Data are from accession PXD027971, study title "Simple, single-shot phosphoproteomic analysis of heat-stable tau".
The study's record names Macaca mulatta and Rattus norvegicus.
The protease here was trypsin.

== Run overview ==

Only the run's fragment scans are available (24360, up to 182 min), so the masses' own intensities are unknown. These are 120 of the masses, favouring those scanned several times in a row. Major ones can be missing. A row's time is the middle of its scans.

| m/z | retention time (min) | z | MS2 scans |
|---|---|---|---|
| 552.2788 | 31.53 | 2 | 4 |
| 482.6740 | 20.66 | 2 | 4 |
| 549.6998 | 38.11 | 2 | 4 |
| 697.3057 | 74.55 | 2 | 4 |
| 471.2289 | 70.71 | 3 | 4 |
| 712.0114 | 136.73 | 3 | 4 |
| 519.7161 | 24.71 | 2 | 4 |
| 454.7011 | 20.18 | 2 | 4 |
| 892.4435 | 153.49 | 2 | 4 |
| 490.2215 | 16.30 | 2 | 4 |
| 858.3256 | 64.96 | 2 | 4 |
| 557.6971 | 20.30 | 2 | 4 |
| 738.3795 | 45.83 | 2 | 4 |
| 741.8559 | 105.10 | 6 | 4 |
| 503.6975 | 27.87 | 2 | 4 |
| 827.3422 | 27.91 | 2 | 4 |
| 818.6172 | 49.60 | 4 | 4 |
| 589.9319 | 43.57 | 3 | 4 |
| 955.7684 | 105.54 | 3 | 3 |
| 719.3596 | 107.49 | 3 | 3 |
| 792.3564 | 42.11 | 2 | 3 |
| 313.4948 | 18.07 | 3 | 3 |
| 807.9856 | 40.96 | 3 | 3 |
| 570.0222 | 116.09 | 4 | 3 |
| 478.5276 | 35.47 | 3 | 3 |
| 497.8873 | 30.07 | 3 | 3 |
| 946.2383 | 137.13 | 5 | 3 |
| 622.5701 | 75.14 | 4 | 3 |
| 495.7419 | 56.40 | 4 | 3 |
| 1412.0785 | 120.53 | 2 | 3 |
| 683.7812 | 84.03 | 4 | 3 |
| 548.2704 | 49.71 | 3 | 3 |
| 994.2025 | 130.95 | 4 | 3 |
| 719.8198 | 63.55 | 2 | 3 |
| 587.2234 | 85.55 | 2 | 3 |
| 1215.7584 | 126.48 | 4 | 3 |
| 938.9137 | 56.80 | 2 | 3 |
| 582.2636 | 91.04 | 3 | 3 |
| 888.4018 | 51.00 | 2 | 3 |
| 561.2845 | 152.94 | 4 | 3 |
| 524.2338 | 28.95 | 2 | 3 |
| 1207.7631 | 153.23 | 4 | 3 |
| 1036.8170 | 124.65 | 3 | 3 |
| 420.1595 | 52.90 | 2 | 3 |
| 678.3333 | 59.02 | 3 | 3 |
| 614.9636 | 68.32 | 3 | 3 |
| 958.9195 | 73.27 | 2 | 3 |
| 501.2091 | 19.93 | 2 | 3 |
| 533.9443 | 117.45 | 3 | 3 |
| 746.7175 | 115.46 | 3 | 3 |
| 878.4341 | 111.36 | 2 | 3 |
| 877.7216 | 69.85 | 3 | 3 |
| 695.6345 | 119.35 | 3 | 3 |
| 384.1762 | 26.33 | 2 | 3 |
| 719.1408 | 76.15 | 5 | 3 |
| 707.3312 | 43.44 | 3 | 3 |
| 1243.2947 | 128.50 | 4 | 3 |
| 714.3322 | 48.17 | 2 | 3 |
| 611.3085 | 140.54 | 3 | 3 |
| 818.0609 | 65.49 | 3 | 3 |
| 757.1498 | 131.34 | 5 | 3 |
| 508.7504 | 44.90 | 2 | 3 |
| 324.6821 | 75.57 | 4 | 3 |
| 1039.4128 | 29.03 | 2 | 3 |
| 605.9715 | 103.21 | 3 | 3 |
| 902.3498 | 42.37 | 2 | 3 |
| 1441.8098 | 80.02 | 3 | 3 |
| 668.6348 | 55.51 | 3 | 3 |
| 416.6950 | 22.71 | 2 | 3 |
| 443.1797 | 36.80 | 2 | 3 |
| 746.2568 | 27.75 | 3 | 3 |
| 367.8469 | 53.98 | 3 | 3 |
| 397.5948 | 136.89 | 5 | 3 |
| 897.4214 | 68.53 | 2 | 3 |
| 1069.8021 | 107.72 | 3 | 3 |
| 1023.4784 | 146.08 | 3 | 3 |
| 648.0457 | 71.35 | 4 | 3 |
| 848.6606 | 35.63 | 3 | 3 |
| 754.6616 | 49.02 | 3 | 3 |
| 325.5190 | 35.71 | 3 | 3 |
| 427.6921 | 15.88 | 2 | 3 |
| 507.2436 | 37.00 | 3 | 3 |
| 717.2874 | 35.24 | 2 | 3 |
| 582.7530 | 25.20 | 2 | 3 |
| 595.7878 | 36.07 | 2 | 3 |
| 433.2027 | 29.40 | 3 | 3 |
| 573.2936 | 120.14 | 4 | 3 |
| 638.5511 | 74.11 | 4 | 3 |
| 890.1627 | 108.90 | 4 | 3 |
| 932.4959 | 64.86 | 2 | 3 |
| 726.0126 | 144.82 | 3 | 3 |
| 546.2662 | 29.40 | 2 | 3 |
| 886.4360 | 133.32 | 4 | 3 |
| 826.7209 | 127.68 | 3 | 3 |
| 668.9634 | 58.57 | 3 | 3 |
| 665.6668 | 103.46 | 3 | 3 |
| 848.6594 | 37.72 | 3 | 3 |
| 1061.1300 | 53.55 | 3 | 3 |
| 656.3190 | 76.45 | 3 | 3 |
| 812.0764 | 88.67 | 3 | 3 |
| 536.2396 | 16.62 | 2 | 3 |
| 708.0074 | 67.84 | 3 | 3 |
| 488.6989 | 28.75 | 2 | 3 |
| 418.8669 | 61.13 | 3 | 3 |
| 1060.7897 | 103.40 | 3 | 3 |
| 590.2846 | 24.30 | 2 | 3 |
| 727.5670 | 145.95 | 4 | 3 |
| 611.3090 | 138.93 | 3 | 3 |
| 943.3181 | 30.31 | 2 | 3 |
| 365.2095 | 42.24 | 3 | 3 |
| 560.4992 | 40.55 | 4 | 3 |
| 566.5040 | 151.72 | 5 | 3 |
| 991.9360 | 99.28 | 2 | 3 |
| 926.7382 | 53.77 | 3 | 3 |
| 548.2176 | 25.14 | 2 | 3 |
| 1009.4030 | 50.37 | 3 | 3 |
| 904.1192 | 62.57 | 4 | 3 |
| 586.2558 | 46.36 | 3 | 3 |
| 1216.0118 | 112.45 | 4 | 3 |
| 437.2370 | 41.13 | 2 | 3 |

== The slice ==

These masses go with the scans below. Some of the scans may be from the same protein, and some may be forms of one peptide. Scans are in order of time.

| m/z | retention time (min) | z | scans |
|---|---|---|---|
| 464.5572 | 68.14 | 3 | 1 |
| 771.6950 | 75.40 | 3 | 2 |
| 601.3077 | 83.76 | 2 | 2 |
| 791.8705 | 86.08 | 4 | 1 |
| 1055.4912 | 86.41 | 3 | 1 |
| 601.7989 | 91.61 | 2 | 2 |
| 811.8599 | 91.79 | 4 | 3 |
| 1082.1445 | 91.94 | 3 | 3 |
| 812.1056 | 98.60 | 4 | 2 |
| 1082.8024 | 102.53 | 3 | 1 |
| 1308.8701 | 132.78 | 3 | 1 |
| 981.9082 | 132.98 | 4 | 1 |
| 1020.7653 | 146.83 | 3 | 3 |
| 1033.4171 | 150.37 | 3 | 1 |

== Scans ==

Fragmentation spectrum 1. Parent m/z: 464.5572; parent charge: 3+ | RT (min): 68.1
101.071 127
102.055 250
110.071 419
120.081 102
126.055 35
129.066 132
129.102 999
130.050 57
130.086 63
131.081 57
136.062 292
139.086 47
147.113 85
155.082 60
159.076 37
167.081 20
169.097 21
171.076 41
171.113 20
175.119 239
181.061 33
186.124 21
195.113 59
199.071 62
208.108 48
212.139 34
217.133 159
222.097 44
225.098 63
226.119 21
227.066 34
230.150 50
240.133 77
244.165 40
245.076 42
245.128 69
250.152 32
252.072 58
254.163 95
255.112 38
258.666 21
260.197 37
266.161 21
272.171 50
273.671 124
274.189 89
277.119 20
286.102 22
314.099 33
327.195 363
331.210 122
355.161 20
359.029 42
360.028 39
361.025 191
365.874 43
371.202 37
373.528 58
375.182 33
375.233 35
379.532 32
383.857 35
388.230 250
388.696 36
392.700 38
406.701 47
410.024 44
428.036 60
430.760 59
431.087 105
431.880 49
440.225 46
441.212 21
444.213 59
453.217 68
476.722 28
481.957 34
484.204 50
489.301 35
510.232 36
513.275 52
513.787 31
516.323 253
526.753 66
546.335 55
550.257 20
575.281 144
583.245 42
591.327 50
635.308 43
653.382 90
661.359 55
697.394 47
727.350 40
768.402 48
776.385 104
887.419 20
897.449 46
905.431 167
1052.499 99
Potential peptides:
  GANPFEDDSKGVR 99%
Assigned peaks:
175.119: y1
274.189: y2
331.210: y3
546.335: y5
273.671: y5++
661.359: y6
776.385: y7
388.696: y7++
905.431: y8
453.217: y8++
1052.499: y9
526.753: y9++
575.281: y10++
383.857: y10+++
129.066: b2
887.419: y8-H2O
444.213: y8-H2O++
225.098: b3-H2O
101.071: a2
102.055: imm(E)
120.081: imm(F)

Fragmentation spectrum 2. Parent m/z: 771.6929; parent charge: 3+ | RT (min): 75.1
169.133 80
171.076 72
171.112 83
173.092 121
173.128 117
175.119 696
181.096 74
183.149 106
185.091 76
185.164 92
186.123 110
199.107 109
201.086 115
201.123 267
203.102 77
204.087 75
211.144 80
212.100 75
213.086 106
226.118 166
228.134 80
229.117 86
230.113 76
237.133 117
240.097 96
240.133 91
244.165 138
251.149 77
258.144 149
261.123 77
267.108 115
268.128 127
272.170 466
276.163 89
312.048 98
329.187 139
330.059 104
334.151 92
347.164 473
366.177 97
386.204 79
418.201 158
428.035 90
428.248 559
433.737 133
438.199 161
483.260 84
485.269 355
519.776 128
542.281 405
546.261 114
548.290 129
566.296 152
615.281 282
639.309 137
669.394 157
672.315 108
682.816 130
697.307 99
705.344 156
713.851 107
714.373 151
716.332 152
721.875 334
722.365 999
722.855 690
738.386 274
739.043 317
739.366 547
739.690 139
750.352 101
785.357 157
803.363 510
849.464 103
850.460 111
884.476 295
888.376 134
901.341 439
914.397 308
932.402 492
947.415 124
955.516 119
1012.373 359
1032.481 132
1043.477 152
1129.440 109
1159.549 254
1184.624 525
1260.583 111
Potential peptides:
  KAEGVALTNATGAVESTS(ph)QAGDR 98%
Assigned peaks:
175.119: y1
347.164: y3
418.201: y4
546.261: y5
901.341: y8
1129.440: y10
329.187: b3
386.204: b4
485.269: b5
669.394: b7
884.476: b9
955.516: b10
1184.624: b13
615.281: y6-H3PO4
716.332: y7-H3PO4
803.363: y8-H3PO4
932.402: y9-H3PO4
1012.373: y9-H2O
1159.549: y12-H3PO4
1260.583: y13-H3PO4
185.091: b4-NH3++
433.737: b9-H2O++
519.776: b11-H2O++
548.290: b12-H2O++
739.043: precursor-H3PO4+++
212.100: internal-ATG-H2O
228.134: internal-GVA
230.113: internal-ATG

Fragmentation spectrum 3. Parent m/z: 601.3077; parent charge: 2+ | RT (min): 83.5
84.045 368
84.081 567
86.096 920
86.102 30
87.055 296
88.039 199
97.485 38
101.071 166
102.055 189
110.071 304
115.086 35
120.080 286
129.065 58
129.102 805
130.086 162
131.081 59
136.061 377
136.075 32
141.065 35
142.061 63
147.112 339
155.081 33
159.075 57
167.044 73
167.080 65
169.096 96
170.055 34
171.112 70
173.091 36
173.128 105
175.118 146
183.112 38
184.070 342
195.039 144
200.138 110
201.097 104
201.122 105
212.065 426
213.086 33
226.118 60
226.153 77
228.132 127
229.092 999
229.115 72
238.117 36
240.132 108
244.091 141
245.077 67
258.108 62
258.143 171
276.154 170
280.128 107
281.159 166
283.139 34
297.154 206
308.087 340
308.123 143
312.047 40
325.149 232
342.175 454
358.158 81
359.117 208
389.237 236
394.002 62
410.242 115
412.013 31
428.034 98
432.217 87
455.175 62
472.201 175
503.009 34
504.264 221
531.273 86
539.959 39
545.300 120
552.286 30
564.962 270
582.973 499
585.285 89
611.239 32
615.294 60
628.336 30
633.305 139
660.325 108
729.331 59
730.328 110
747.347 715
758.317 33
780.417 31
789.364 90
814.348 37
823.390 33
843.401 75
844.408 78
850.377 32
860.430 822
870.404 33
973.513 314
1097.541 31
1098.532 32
Potential peptides:
  NNLLNEDLEK 99%
Assigned peaks:
147.112: y1
276.154: y2
389.237: y3
504.264: y4
633.305: y5
747.347: y6
860.430: y7
973.513: y8
229.092: b2
342.175: b3
129.102: y1-H2O
130.086: y1-NH3
258.143: y2-H2O
615.294: y5-H2O
729.331: y6-H2O
843.401: y7-NH3
212.065: b2-NH3
325.149: b3-NH3
87.055: a1
201.097: a2
200.138: internal-NL-CO
201.122: internal-DL-CO
228.132: internal-NL
229.115: internal-DL
244.091: internal-NE
245.077: internal-ED
358.158: internal-EDL
359.117: internal-NED
472.201: internal-LNED
84.045: imm(E-H2O)
84.081: imm(K-NH3)
86.096: imm(L/I)
88.039: imm(D)
102.055: imm(E)
844.408: y7-NH3 M+1

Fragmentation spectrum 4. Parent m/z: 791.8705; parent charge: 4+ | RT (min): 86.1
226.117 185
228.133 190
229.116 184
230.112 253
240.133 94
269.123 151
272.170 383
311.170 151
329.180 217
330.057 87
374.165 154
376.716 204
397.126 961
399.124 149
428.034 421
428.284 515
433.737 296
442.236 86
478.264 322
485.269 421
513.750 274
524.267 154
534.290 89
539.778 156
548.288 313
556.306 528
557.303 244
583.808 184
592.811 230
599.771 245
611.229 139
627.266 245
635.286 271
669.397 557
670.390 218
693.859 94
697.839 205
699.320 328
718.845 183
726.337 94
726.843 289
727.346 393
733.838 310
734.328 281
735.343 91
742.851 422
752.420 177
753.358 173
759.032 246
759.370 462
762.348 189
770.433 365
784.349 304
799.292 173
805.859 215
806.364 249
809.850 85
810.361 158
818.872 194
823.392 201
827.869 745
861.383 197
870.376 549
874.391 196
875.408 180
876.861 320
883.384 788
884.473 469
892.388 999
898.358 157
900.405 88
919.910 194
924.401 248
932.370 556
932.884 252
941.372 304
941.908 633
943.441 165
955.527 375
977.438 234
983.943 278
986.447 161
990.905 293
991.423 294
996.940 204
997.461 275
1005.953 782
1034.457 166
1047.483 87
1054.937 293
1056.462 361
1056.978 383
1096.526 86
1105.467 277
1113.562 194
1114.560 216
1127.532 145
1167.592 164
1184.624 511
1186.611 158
Against scan 2, the neutral mass is about 851.40 Da heavier. The peaks in common include that scan's b3, b5, b7, b9, b10 and b13.
Potential peptides:
  KAEGVALTNATGAVESTS(ph)QAGDRGSVSSYDR 85%
  KAEGVALTNATGAVEST(ph)SQAGDRGSVSSYDR 10%
The doubt is over which residue is modified.
Assigned peaks for the leading candidate:
627.266: y5
726.337: y6
513.750: y9++
599.771: y11++
635.286: y12++
699.320: y13++
876.861: y16++
941.372: y17++
990.905: y18++
1054.937: y20++
1105.467: y21++
870.376: y25+++
329.180: b3
485.269: b5
556.306: b6
669.397: b7
770.433: b8
884.473: b9
955.527: b10
478.264: b10++
1113.562: b12
557.303: b12++
1184.624: b13
592.811: b13++
983.943: b20++
997.461: b30+++
733.838: y14-H3PO4++
784.349: y15-H3PO4++
827.869: y16-H3PO4++
892.388: y17-H3PO4++
932.370: y17-H2O++
932.884: y17-NH3++
941.908: y18-H3PO4++
977.438: y19-H3PO4++
1005.953: y20-H3PO4++
1056.462: y21-H3PO4++
311.170: b3-H2O
752.420: b8-H2O
376.716: b8-H2O++
433.737: b9-H2O++
548.288: b12-H2O++
1167.592: b13-NH3
583.808: b13-H2O++
875.408: b18-H2O++
1127.532: b24-H3PO4++
228.133: internal-GVA
229.116: internal-VE
230.112: internal-ATG
1114.560: b12 M+1

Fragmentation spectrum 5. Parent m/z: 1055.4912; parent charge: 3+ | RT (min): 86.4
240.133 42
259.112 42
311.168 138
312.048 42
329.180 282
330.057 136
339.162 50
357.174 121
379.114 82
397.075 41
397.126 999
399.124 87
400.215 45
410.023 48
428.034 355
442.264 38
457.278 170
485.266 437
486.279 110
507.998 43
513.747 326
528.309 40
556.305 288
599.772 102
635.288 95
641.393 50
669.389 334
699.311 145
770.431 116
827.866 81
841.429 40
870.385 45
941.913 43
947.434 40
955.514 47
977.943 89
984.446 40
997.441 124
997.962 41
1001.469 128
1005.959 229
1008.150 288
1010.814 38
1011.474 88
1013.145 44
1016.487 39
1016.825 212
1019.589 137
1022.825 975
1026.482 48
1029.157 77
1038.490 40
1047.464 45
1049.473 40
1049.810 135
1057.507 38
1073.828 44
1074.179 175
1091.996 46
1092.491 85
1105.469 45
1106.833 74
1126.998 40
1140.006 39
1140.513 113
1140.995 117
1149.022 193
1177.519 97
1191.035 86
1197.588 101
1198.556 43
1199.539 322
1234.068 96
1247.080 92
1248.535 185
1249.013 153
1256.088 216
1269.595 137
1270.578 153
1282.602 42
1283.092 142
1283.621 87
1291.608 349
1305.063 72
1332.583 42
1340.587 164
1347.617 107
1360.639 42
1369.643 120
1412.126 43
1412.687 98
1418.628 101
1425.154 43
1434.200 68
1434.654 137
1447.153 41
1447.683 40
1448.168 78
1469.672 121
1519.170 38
Potential peptides:
  KAEGVALTNATGAVES(ph)TSQAGDRGSVSSYDR 40%
  KAEGVALTNATGAVESTS(ph)QAGDRGSVSSYDR 40%
  KAEGVALTNATGAVEST(ph)SQAGDRGSVSSYDR 15%
The doubt is over which residue is modified.
Assigned peaks for the leading candidate:
870.385: y8
1026.482: y9
513.747: y9++
1198.556: y11
599.772: y11++
1269.595: y12
635.288: y12++
699.311: y13++
1105.469: y21++
1140.995: y22++
1248.535: y24++
1305.063: y25++
1340.587: y26++
1418.628: y28++
329.180: b3
485.266: b5
556.305: b6
669.389: b7
770.431: b8
955.514: b10
827.866: y16-H3PO4++
941.913: y18-H3PO4++
1005.959: y20-H3PO4++
1091.996: y22-H3PO4++
1149.022: y23-H3PO4++
1199.539: y24-H3PO4++
1256.088: y25-H3PO4++
1291.608: y26-H3PO4++
1369.643: y28-H3PO4++
1434.200: y29-H3PO4++
1469.672: y30-H3PO4++
311.168: b3-H2O
1347.617: b28-H2O++
528.309: a6
641.393: a7
1022.825: precursor-H3PO4+++
1049.473: precursor-H2O+++
1049.810: precursor-NH3+++
357.174: internal-AEGV
400.215: internal-ALTN
1092.491: y22-H3PO4++ M+1

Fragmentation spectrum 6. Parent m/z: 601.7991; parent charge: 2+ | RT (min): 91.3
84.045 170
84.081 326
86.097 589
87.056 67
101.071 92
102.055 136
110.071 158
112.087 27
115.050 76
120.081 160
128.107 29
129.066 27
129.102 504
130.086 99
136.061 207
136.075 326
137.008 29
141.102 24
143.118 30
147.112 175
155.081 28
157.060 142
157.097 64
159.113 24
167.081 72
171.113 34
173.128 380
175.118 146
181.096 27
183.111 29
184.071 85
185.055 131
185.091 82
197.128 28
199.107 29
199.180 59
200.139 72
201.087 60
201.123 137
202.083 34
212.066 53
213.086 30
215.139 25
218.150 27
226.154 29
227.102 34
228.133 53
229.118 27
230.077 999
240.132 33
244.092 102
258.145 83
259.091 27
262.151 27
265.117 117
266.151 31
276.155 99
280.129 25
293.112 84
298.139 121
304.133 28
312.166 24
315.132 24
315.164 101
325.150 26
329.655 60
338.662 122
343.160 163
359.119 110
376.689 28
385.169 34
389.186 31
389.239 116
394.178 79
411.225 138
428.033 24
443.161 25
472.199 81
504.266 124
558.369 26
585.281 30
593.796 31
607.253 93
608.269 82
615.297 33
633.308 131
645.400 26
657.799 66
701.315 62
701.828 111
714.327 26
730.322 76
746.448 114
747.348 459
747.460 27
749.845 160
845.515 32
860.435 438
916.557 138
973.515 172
Against scan 3, the neutral mass is about 0.98 Da heavier. The peaks in common include scan 3's y1, y2, y3, y4, y5, y6, y7 and y8. Shifted by that mass: that scan's b2 to 230.077, b3 to 343.160.
Potential peptides:
  NN(deam)LLNEDLEK 65%
  N(deam)NLLNEDLEK 30%
The doubt is over which residue is modified.
Assigned peaks for the leading candidate:
147.112: y1
276.155: y2
389.239: y3
504.266: y4
633.308: y5
747.348: y6
860.435: y7
973.515: y8
230.077: b2
343.160: b3
129.102: y1-H2O
130.086: y1-NH3
258.145: y2-H2O
615.297: y5-H2O
730.322: y6-NH3
212.066: b2-H2O
325.150: b3-H2O
87.056: a1
202.083: a2
315.164: a3
359.119: internal-NED
472.199: internal-LNED
84.045: imm(E-H2O)
84.081: imm(K-NH3)
86.097: imm(L/I)
102.055: imm(E)

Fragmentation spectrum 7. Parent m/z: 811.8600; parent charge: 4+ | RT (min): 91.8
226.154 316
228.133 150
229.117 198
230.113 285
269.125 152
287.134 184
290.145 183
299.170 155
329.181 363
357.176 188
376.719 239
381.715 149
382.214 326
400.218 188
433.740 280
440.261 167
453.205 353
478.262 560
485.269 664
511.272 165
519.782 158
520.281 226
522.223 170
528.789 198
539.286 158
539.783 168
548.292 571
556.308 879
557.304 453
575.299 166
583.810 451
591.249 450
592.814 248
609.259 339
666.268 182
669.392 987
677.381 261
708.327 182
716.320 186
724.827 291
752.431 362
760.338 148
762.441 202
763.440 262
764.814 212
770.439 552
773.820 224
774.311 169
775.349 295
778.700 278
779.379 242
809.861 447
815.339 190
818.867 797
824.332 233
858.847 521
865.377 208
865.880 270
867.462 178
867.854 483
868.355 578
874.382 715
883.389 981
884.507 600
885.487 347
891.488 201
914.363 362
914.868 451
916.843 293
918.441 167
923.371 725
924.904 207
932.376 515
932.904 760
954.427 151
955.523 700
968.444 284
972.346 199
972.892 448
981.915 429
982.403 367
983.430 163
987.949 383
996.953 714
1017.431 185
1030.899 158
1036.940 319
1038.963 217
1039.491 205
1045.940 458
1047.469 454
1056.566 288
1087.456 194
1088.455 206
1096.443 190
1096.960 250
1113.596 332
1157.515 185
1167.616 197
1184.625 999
Against scan 4, the neutral mass is about 79.96 Da heavier. Shared peaks include that scan's b5, b6, b7, b8, b10, b10++, b13 and b13++. Moved by the same mass, divided by the ion's charge: that scan's y16++ to 916.843, y18++ to 1030.899.
Potential peptides:
  KAEGVALTNATGAVESTSQAGDRGS(ph)VSS(ph)YDR 60%
  KAEGVALTNATGAVESTSQAGDRGS(ph)VS(ph)SYDR 25%
  KAEGVALTNATGAVESTS(ph)QAGDRGSVSS(ph)YDR 5%
The doubt is over which residue is modified.
Assigned peaks for the leading candidate:
290.145: y2
453.205: y3
916.843: y16++
1030.899: y18++
329.181: b3
485.269: b5
556.308: b6
669.392: b7
770.439: b8
955.523: b10
478.262: b10++
1056.566: b11
528.789: b11++
1113.596: b12
1184.625: b13
592.814: b13++
609.259: y5-H3PO4
708.327: y6-H3PO4
1088.455: y9-H3PO4
666.268: y12-H3PO4++
773.820: y14-H3PO4++
824.332: y15-H3PO4++
867.854: y16-H3PO4++
932.376: y17-H3PO4++
981.915: y18-H3PO4++
1017.431: y19-H3PO4++
1045.940: y20-H3PO4++
539.286: b6-NH3
752.431: b8-H2O
376.719: b8-H2O++
867.462: b9-NH3
433.740: b9-H2O++
519.782: b11-H2O++
548.292: b12-H2O++
583.810: b13-H2O++
228.133: internal-GVA
229.117: internal-VE
230.113: internal-ATG
269.125: internal-TNA-H2O
287.134: internal-TNA
357.176: internal-AEGV
400.218: internal-ALTN
868.355: y16-H3PO4++ M+1

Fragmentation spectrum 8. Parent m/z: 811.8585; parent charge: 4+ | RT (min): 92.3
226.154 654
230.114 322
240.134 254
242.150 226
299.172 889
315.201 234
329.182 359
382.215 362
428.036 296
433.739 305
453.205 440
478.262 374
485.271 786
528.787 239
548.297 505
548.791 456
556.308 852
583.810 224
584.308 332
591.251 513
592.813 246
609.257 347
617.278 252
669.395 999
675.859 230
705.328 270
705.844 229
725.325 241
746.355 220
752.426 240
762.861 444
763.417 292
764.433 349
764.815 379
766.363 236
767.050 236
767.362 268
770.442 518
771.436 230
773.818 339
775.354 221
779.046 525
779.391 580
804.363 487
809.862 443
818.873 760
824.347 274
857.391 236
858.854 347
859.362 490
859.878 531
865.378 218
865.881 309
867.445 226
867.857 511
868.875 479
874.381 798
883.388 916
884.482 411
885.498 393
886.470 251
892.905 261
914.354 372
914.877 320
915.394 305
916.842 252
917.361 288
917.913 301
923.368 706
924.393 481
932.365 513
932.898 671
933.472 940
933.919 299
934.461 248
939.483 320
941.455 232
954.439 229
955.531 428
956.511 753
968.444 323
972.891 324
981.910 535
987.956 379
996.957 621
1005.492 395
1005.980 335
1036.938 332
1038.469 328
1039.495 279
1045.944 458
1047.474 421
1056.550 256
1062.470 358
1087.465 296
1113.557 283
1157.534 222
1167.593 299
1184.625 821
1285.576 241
Potential peptides:
  KAEGVALTNATGAVESTS(ph)QAGDRGSVS(ph)SYDR 25%
  KAEGVALTNATGAVESTS(ph)QAGDRGSVSS(ph)YDR 25%
  KAEGVALTNATGAVESTSQAGDRGS(ph)VS(ph)SYDR 20%
  KAEGVALTNATGAVESTSQAGDRGS(ph)VSS(ph)YDR 15%
The doubt is over which residue is modified.
Assigned peaks for the leading candidate:
453.205: y3
916.842: y16++
859.362: y24+++
329.182: b3
485.271: b5
556.308: b6
669.395: b7
770.442: b8
884.482: b9
955.531: b10
478.262: b10++
1056.550: b11
528.787: b11++
1184.625: b13
592.813: b13++
609.257: y5-H3PO4
932.365: y8-H2O
773.818: y14-H3PO4++
824.347: y15-H3PO4++
867.857: y16-H3PO4++
981.910: y18-H3PO4++
1045.944: y20-H3PO4++
752.426: b8-H2O
867.445: b9-NH3
433.739: b9-H2O++
548.297: b12-H2O++
548.791: b12-NH3++
1167.593: b13-NH3
583.810: b13-H2O++
584.308: b13-NH3++
230.114: internal-ATG

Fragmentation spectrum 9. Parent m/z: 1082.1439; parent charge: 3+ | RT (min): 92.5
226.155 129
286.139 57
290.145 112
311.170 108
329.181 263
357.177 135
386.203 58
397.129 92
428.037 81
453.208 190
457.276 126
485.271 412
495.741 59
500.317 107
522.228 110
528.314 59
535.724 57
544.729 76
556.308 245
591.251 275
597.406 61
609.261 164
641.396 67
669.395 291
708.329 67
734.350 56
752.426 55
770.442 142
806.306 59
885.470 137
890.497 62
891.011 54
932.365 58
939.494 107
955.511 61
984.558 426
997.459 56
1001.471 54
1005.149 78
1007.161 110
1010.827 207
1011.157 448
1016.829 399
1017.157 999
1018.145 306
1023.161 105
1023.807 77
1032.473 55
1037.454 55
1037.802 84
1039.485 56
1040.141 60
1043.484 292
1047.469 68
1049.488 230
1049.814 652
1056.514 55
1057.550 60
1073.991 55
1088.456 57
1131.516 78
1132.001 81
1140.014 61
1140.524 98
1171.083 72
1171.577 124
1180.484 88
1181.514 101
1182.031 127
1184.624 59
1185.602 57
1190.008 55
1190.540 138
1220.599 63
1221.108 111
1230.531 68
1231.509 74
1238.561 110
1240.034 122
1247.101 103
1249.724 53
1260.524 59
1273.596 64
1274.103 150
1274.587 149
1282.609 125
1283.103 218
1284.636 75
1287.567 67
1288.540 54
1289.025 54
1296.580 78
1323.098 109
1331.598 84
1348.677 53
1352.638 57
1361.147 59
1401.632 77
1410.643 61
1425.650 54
Against scan 4, the neutral mass is about 79.96 Da heavier. The peaks in common include scan 4's b3, b5, b6, b7, b8, b10 and b13. Shifted by that mass: scan 4's y6 to 806.306.
Potential peptides:
  KAEGVALTNATGAVESTSQAGDRGS(ph)VSS(ph)YDR 90%
  KAEGVALTNATGAVESTSQAGDRGS(ph)VS(ph)SYDR 5%
The doubt is over which residue is modified.
Assigned peaks for the leading candidate:
290.145: y2
453.208: y3
806.306: y6
329.181: b3
386.203: b4
485.271: b5
556.308: b6
669.395: b7
770.442: b8
955.511: b10
1184.624: b13
522.228: y4-H3PO4
609.261: y5-H3PO4
708.329: y6-H3PO4
1088.456: y9-H3PO4
544.729: y9-H3PO4++
1331.598: y26-H3PO4++
311.170: b3-H2O
752.426: b8-H2O
1220.599: b26-H3PO4++
457.276: a5
528.314: a6
641.396: a7
1049.488: precursor-H3PO4+++
286.139: internal-EGV
357.177: internal-AEGV
1049.814: precursor-H3PO4+++ M+1
1221.108: b26-H3PO4++ M+1

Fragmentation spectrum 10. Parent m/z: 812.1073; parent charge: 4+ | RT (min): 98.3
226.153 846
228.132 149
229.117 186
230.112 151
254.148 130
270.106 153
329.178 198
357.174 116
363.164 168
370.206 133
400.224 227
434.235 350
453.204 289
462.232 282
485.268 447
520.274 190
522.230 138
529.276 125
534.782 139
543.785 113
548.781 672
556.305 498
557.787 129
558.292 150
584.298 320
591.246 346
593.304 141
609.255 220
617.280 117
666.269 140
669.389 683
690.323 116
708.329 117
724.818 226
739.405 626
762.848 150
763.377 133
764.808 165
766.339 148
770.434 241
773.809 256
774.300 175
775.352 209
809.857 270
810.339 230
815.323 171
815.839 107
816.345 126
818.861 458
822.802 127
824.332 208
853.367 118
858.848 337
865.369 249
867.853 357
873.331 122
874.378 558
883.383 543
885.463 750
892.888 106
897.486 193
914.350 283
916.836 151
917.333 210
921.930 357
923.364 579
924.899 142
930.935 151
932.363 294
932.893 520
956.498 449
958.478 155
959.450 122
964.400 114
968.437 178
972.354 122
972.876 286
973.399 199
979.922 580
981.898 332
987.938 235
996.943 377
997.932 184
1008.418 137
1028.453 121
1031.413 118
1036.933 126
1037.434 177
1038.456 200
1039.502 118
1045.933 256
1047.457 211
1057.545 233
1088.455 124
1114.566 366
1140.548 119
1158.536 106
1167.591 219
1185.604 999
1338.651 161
Relative to scan 9, this peptide measures about 0.99 Da heavier. Recurring here: scan 9's b3, b5, b6, b7, b8 and y3. Shifted by that mass: that scan's b10 to 956.498, b13 to 1185.604.
Potential peptides:
  KAEGVALTN(deam)ATGAVESTS(ph)QAGDRGSVS(ph)SYDR 90%
Assigned peaks:
453.204: y3
822.802: y14++
873.331: y15++
916.836: y16++
329.178: b3
485.268: b5
556.305: b6
669.389: b7
770.434: b8
885.463: b9
956.498: b10
1057.545: b11
529.276: b11++
1114.566: b12
557.787: b12++
1185.604: b13
593.304: b13++
522.230: y4-H2O
609.255: y5-H3PO4
708.329: y6-H3PO4
666.269: y12-H2O++
773.809: y14-H3PO4++
824.332: y15-H3PO4++
867.853: y16-H3PO4++
932.363: y17-H3PO4++
972.354: y17-H2O++
981.898: y18-H3PO4++
1045.933: y20-H3PO4++
520.274: b11-H2O++
548.781: b12-H2O++
1167.591: b13-H2O
584.298: b13-H2O++
228.132: internal-GVA
229.117: internal-VE
230.112: internal-ATG
357.174: internal-AEGV
400.224: internal-RGSV
558.292: b12++ M+1
917.333: y16++ M+1

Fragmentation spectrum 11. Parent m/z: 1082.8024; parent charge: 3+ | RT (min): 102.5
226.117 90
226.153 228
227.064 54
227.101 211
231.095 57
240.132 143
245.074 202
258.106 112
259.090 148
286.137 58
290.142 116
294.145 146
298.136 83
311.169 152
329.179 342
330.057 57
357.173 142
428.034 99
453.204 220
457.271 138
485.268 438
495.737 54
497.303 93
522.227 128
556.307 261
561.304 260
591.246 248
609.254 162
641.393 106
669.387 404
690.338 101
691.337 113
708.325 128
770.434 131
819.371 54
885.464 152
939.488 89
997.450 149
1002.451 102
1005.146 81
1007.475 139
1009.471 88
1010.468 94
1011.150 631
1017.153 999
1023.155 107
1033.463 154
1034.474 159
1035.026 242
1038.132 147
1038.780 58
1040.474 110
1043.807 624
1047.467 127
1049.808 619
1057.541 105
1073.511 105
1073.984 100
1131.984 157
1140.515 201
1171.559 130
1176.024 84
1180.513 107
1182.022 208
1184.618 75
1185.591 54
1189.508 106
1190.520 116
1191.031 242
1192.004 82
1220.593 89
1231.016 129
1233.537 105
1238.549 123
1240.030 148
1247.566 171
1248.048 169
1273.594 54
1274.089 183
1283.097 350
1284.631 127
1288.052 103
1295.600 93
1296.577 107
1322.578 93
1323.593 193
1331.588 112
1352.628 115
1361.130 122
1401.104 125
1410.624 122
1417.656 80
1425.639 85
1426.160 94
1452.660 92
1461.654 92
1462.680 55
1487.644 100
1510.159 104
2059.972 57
Potential peptides:
  KAEGVALTNATGAVESTS(ph)QAGDRGSVSS(ph)YDR via the M+2 peak 25%
  KAEGVALTNATGAVES(ph)TSQAGDRGSVSS(ph)YDR via the M+2 peak 25%
  KAEGVALTNATGAVESTSQAGDRGS(ph)VSS(ph)YDR via the M+2 peak 20%
  KAEGVALTNATGAVEST(ph)SQAGDRGSVSS(ph)YDR via the M+2 peak 10%
The doubt is over which residue is modified.
Assigned peaks for the leading candidate:
290.142: y2
453.204: y3
329.179: b3
485.268: b5
556.307: b6
669.387: b7
770.434: b8
1184.618: b13
522.227: y4-H3PO4
609.254: y5-H3PO4
708.325: y6-H3PO4
1180.513: y11-H3PO4
1131.984: y22-H3PO4++
1331.588: y26-H3PO4++
311.169: b3-H2O
1220.593: b26-H3PO4++
457.271: a5
641.393: a7

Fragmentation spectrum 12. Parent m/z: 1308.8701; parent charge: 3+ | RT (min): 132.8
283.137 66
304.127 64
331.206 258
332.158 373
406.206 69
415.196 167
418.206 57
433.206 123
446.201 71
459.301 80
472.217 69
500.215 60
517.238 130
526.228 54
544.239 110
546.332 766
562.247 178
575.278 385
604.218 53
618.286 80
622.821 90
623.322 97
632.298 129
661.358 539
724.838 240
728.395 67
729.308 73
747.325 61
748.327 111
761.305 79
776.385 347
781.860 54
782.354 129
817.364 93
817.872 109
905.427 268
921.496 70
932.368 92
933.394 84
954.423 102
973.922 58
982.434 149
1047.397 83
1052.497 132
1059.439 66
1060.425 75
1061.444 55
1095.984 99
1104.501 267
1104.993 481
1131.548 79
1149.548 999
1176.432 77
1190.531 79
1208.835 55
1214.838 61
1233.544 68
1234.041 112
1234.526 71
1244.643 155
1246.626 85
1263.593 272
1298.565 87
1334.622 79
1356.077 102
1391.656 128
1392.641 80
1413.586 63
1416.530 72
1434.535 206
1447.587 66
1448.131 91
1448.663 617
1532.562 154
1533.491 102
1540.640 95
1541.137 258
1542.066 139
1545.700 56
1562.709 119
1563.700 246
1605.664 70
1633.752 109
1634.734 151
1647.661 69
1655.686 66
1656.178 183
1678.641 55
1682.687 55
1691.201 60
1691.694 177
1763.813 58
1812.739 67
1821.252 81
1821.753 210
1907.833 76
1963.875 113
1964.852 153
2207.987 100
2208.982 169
Against scan 1, the neutral mass is about 2532.94 Da heavier. Shared peaks include scan 1's y3, y5, y6, y7, y8, y9 and y10++.
Potential peptides:
  GQPYATEWS(ph)DDESGNPFGGSEANGGANPFEDDSKGVR 85%
  GQPYATEWSDDES(ph)GNPFGGSEANGGANPFEDDSKGVR 10%
The doubt is over which residue is modified.
Assigned peaks for the leading candidate:
331.206: y3
459.301: y4
546.332: y5
661.358: y6
776.385: y7
905.427: y8
1052.497: y9
1149.548: y10
575.278: y10++
1263.593: y11
632.298: y11++
1334.622: y12
1391.656: y13
1448.663: y14
724.838: y14++
1562.709: y15
781.860: y15++
1633.752: y16
1963.875: y20
982.434: y20++
2207.987: y22
1104.501: y22++
1233.544: y25++
283.137: b3
446.201: b4
517.238: b5
618.286: b6
747.325: b7
933.394: b8
1131.548: y10-H2O
1545.700: y15-NH3
973.922: y20-NH3++
1095.984: y22-NH3++
1447.587: y29-H3PO4++
1540.640: y30-H3PO4++
1655.686: y32-H3PO4++
1691.201: y33-H3PO4++
1821.252: y35-H3PO4++
500.215: b5-NH3
729.308: b7-H2O
418.206: a4
332.158: internal-PYA
433.206: internal-PYAT
562.247: internal-PYATE
604.218: internal-PFEDD
748.327: internal-PYATEW
1104.993: y22++ M+1
1234.041: y25++ M+1
1541.137: y30-H3PO4++ M+1
1656.178: y32-H3PO4++ M+1
1691.694: y33-H3PO4++ M+1
1821.753: y35-H3PO4++ M+1
2208.982: y22 M+1

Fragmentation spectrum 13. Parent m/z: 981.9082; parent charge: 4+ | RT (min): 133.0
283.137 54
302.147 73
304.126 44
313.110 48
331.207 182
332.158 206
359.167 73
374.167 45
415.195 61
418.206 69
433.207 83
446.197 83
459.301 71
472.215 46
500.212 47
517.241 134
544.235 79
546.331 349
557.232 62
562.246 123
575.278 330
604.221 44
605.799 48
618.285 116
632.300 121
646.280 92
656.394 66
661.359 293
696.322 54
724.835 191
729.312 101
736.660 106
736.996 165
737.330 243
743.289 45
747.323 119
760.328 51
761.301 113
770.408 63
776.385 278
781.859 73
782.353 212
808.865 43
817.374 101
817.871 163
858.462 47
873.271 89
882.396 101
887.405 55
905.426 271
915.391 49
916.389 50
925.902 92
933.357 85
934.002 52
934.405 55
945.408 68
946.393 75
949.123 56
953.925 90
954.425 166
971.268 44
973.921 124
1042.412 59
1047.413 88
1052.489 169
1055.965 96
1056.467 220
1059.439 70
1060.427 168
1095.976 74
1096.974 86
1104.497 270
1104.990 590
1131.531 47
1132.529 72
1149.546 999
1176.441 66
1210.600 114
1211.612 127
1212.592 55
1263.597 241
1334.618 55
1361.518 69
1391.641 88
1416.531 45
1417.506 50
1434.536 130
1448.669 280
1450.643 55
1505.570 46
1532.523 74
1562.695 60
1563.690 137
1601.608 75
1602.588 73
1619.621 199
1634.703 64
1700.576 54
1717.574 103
Same neutral mass as scan 12, in a different charge state and at about the same time. A modification may sit on another residue here, which would move the fragments between the two sites. Shared peaks include that scan's y11++, y12, y13, y14, y14++, y15, y15++ and y22++.
Potential peptides:
  GQPYATEWSDDES(ph)GNPFGGSEANGGANPFEDDSKGVR 55%
  GQPYATEWS(ph)DDESGNPFGGSEANGGANPFEDDSKGVR 40%
The doubt is over which residue is modified.
Assigned peaks for the leading candidate:
331.207: y3
459.301: y4
546.331: y5
661.359: y6
776.385: y7
905.426: y8
1052.489: y9
1149.546: y10
575.278: y10++
1263.597: y11
632.300: y11++
1334.618: y12
1391.641: y13
696.322: y13++
1448.669: y14
724.835: y14++
1562.695: y15
781.859: y15++
817.374: y16++
953.925: y19++
1055.965: y21++
1104.497: y22++
736.660: y22+++
283.137: b3
446.197: b4
517.241: b5
618.285: b6
747.323: b7
1717.574: b15
887.405: y8-H2O
1131.531: y10-H2O
1132.529: y10-NH3
808.865: y16-NH3++
945.408: y19-NH3++
973.921: y20-NH3++
1095.976: y22-NH3++
500.212: b5-NH3
729.312: b7-H2O
915.391: b8-H2O
916.389: b8-NH3
1361.518: b12-H2O
1505.570: b14-H3PO4
1619.621: b15-H3PO4
1700.576: b15-NH3
418.206: a4
302.147: internal-PFG
332.158: internal-PYA
359.167: internal-NPF
374.167: internal-PFE
433.207: internal-PYAT
562.246: internal-PYATE
604.221: internal-PFEDD
736.996: y22+++ M+1
737.330: y22+++ M+2
817.871: y16++ M+1
954.425: y19++ M+1
1056.467: y21++ M+1
1104.990: y22++ M+1

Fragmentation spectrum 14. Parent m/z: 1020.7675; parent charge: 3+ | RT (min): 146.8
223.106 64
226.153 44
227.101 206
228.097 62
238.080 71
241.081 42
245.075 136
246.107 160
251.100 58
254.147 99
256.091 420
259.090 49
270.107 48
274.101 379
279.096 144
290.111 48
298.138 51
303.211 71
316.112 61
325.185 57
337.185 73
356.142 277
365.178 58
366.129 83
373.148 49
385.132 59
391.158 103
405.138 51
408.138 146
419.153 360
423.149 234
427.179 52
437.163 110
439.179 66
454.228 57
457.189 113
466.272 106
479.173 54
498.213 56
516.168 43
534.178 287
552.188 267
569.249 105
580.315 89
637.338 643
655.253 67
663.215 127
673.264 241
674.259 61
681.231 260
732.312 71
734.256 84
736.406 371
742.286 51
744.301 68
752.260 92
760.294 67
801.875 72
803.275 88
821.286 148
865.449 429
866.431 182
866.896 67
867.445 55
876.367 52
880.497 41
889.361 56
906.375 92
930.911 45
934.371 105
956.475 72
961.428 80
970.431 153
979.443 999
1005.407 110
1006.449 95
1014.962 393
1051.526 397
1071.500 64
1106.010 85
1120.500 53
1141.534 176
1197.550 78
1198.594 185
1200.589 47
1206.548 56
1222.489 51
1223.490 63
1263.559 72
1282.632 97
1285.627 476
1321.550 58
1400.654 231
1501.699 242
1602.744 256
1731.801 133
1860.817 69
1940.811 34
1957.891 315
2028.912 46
Potential peptides:
  (ac)-SGSYDEAS(ph)LAPEETTDSFWEVGNYKR 99%
Assigned peaks:
303.211: y2
466.272: y3
580.315: y4
637.338: y5
736.406: y6
865.449: y7
1051.526: y8
1198.594: y9
1285.627: y10
1400.654: y11
1501.699: y12
1602.744: y13
801.875: y13++
1731.801: y14
1860.817: y15
930.911: y15++
1957.891: y16
979.443: y16++
2028.912: y17
1014.962: y17++
1071.500: y18++
274.101: b3
437.163: b4
552.188: b5
681.231: b6
752.260: b7
970.431: y16-H2O++
1006.449: y17-NH3++
1106.010: y19-H3PO4++
1141.534: y20-H3PO4++
1263.559: y22-H3PO4++
256.091: b3-H2O
419.153: b4-H2O
534.178: b5-H2O
663.215: b6-H2O
734.256: b7-H2O
821.286: b8-H3PO4
934.371: b9-H3PO4
1005.407: b10-H3PO4
246.107: a3
223.106: internal-SY-CO
227.101: internal-PE
241.081: internal-EE-H2O
245.075: internal-DE
251.100: internal-SY
259.090: internal-EE
279.096: internal-YD
298.138: internal-APE
316.112: internal-DEA
356.142: internal-PEE
366.129: internal-SYD
408.138: internal-YDE
423.149: internal-GSYD
427.179: internal-APEE
457.189: internal-PEET
479.173: internal-YDEA
673.264: internal-PEETTD

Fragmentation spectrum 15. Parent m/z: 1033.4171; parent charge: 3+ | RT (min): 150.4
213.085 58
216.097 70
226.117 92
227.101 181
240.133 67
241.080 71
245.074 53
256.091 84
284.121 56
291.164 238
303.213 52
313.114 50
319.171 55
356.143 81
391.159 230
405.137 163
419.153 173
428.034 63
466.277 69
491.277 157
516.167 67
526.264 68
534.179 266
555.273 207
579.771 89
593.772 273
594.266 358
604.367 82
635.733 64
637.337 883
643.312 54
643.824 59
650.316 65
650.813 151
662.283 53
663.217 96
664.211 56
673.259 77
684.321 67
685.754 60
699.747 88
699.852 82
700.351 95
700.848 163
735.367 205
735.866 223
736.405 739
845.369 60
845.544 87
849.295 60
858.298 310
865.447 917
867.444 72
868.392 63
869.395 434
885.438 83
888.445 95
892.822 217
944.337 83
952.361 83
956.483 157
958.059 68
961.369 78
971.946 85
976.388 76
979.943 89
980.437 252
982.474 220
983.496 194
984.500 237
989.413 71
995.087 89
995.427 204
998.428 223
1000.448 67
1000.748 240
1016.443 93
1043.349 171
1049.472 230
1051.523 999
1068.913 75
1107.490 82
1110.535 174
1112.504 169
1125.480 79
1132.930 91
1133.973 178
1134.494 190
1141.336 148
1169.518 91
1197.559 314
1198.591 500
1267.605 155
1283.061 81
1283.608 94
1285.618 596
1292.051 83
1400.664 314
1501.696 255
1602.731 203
Potential peptides:
  SGS(ph)YDEAS(ph)LAPEETTDSFWEVGNYKR 35%
  S(ph)GSYDEAS(ph)LAPEETTDSFWEVGNYKR 30%
  S(ph)GS(ph)YDEASLAPEETTDSFWEVGNYKR 15%
The doubt is over which residue is modified.
Assigned peaks for the leading candidate:
303.213: y2
466.277: y3
637.337: y5
319.171: y5++
736.405: y6
865.447: y7
1051.523: y8
526.264: y8++
1198.591: y9
1285.618: y10
643.312: y10++
1400.664: y11
1501.696: y12
1602.731: y13
1141.336: b10
1267.605: y10-H2O
1043.349: b10-H3PO4
1000.748: precursor-H3PO4+++
356.143: internal-PEE
673.259: internal-PEETTD

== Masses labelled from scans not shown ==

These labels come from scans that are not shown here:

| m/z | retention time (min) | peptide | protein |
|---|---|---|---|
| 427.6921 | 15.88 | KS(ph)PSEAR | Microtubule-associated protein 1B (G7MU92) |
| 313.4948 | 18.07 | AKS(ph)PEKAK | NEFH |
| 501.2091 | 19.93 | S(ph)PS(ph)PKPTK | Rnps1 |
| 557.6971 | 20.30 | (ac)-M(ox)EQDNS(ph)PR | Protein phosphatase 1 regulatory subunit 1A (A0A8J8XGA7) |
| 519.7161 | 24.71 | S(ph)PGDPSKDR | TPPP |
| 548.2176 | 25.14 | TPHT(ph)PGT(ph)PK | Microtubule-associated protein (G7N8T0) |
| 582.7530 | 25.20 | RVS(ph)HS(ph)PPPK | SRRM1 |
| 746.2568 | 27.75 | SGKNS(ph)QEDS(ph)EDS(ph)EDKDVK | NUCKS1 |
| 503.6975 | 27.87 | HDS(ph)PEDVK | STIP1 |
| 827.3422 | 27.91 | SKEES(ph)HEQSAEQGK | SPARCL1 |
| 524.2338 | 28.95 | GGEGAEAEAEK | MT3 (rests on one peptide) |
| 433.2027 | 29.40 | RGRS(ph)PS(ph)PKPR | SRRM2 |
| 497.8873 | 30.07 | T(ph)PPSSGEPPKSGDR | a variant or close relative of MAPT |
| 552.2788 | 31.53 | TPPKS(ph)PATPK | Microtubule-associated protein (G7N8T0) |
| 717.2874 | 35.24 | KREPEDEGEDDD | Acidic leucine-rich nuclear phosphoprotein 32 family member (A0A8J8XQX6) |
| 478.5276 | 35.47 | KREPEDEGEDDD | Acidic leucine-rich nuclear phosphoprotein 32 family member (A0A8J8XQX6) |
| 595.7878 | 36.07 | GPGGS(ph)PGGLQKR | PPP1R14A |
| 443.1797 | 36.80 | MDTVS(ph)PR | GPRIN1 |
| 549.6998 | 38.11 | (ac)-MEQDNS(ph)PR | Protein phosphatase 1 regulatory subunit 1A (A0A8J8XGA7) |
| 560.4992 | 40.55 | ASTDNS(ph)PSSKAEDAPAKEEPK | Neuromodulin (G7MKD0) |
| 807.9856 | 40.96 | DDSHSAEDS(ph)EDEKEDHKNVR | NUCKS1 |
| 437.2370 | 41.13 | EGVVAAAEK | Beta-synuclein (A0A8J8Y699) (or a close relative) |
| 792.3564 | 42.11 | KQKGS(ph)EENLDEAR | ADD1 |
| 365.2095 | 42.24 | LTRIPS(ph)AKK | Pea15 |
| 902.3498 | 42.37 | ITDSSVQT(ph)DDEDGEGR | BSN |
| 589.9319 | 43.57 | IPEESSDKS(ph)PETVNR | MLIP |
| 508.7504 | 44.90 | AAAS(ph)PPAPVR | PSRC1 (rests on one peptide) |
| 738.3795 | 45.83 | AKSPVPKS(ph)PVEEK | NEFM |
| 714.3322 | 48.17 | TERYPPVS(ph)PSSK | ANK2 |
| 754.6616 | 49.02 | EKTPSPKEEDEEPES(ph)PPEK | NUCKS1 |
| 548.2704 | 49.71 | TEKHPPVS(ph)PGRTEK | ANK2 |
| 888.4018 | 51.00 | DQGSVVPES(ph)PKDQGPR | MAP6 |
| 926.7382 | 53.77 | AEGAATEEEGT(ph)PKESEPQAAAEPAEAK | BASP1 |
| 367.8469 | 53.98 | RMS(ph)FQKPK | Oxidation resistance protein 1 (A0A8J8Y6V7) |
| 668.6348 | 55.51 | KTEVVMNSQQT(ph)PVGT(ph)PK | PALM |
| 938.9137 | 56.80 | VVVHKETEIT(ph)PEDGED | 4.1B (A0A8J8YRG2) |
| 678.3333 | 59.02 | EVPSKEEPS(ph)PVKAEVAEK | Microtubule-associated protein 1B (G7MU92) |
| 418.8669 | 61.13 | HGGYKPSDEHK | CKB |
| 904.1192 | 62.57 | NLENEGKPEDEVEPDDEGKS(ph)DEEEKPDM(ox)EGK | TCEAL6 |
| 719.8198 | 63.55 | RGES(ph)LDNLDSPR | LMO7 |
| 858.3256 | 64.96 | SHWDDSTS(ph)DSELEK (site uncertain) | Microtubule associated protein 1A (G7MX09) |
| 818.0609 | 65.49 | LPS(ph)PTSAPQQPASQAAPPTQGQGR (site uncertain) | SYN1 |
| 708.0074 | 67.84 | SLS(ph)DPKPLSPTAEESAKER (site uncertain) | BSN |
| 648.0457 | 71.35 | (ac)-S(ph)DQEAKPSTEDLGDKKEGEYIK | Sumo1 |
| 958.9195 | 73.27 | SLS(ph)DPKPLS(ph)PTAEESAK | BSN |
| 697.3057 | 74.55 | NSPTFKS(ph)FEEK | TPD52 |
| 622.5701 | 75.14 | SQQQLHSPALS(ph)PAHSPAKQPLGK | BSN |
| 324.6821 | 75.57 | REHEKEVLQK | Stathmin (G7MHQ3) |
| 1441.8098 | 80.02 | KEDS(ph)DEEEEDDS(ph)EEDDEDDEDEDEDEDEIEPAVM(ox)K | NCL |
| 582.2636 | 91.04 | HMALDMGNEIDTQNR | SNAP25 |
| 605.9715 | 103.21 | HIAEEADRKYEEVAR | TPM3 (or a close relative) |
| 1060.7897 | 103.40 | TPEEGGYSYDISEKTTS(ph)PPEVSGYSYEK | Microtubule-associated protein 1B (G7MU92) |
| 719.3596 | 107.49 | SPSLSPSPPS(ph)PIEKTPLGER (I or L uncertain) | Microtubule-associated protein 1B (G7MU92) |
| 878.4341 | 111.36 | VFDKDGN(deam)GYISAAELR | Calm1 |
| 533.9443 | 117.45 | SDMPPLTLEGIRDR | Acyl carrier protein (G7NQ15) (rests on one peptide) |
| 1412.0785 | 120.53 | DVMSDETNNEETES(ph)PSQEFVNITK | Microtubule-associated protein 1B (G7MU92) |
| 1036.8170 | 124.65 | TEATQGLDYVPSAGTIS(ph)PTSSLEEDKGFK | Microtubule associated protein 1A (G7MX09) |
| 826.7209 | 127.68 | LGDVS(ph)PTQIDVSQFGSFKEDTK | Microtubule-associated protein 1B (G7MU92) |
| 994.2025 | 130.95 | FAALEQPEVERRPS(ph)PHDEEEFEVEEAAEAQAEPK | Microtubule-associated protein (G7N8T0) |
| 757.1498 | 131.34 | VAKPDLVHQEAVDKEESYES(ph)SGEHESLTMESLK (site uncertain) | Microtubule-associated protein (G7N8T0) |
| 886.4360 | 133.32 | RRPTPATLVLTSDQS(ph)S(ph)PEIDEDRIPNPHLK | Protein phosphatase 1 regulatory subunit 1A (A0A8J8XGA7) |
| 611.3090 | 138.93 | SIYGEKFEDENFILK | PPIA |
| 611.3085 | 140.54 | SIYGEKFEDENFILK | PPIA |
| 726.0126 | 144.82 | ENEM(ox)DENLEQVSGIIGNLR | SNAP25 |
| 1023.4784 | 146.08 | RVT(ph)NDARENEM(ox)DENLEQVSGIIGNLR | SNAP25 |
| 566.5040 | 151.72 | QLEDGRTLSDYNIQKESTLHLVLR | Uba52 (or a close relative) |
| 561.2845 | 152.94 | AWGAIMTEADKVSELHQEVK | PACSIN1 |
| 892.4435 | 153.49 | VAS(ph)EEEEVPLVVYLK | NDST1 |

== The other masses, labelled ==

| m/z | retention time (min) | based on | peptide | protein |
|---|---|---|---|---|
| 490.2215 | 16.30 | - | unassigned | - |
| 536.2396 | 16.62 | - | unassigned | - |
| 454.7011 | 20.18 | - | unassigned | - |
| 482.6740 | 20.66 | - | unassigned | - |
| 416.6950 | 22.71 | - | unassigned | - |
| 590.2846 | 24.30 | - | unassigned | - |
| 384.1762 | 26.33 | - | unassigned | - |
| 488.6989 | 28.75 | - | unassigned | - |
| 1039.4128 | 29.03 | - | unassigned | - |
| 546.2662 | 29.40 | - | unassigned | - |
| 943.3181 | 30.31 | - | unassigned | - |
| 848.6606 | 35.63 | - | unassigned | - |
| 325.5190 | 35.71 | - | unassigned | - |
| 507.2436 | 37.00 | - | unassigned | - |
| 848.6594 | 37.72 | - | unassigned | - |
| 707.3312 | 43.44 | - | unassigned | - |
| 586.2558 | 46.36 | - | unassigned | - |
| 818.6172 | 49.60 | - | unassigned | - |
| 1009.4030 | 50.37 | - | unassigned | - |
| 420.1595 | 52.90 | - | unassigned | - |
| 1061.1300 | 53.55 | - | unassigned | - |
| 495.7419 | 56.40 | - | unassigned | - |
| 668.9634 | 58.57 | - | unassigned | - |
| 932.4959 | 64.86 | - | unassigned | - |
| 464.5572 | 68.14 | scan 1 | GANPFEDDSKGVR | PACSIN1 |
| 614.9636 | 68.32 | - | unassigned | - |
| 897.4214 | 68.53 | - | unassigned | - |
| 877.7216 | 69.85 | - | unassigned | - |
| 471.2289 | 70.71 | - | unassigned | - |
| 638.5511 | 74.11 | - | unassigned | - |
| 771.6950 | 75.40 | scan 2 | KAEGVALTNATGAVESTS(ph)QAGDR | PACSIN1 |
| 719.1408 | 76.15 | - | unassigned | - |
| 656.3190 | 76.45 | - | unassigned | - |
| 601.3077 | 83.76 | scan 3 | NNLLNEDLEK | PACSIN1 |
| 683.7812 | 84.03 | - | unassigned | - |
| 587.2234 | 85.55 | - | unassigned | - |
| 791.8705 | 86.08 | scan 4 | KAEGVALTNATGAVESTS(ph)QAGDRGSVSSYDR (site uncertain) | PACSIN1 |
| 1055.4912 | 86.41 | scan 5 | KAEGVALTNATGAVES(ph)TSQAGDRGSVSSYDR (site uncertain) | PACSIN1 |
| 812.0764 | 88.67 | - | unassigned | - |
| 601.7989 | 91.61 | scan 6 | NN(deam)LLNEDLEK (site uncertain) | PACSIN1 |
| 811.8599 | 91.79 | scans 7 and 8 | KAEGVALTNATGAVESTSQAGDRGS(ph)VSS(ph)YDR (site uncertain) | PACSIN1 |
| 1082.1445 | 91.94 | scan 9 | KAEGVALTNATGAVESTSQAGDRGS(ph)VSS(ph)YDR (site uncertain) | PACSIN1 |
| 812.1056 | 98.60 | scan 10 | KAEGVALTN(deam)ATGAVESTS(ph)QAGDRGSVS(ph)SYDR | PACSIN1 |
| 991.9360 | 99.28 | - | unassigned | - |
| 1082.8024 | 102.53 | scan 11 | KAEGVALTNATGAVESTS(ph)QAGDRGSVSS(ph)YDR via the M+2 peak (only a guess) | PACSIN1, if the peptide is right |
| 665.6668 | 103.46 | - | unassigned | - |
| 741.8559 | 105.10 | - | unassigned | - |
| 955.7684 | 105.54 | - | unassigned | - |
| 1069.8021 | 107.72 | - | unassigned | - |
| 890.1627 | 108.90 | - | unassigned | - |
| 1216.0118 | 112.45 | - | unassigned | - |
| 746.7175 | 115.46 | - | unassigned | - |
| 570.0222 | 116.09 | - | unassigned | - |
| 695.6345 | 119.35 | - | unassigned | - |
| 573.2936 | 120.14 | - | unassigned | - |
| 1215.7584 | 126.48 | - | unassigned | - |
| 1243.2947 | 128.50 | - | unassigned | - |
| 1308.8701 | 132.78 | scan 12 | GQPYATEWS(ph)DDESGNPFGGSEANGGANPFEDDSKGVR (site uncertain) | PACSIN1 |
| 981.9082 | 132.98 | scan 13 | GQPYATEWSDDES(ph)GNPFGGSEANGGANPFEDDSKGVR (site uncertain) | PACSIN1 |
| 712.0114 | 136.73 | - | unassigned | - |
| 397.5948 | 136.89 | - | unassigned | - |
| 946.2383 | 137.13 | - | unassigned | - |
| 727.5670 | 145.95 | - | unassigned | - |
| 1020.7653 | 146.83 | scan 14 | (ac)-SGSYDEAS(ph)LAPEETTDSFWEVGNYKR | PACSIN1 |
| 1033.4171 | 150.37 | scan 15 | SGS(ph)YDEAS(ph)LAPEETTDSFWEVGNYKR (only a guess) | PACSIN1, if the peptide is right |
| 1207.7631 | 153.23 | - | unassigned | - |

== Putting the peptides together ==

- Scans 1, 2, 3, 4, 5, 6, 7, 9, 10, 12, 13 and 14: 6 peptides of Protein kinase C and casein kinase substrate in neurons protein 1 (PACSIN1, G7MRS0). These scans cover residues 2-27, 103-112 and 322-389 of its 444 residues. Scans 8, 11 and 15 may belong here too.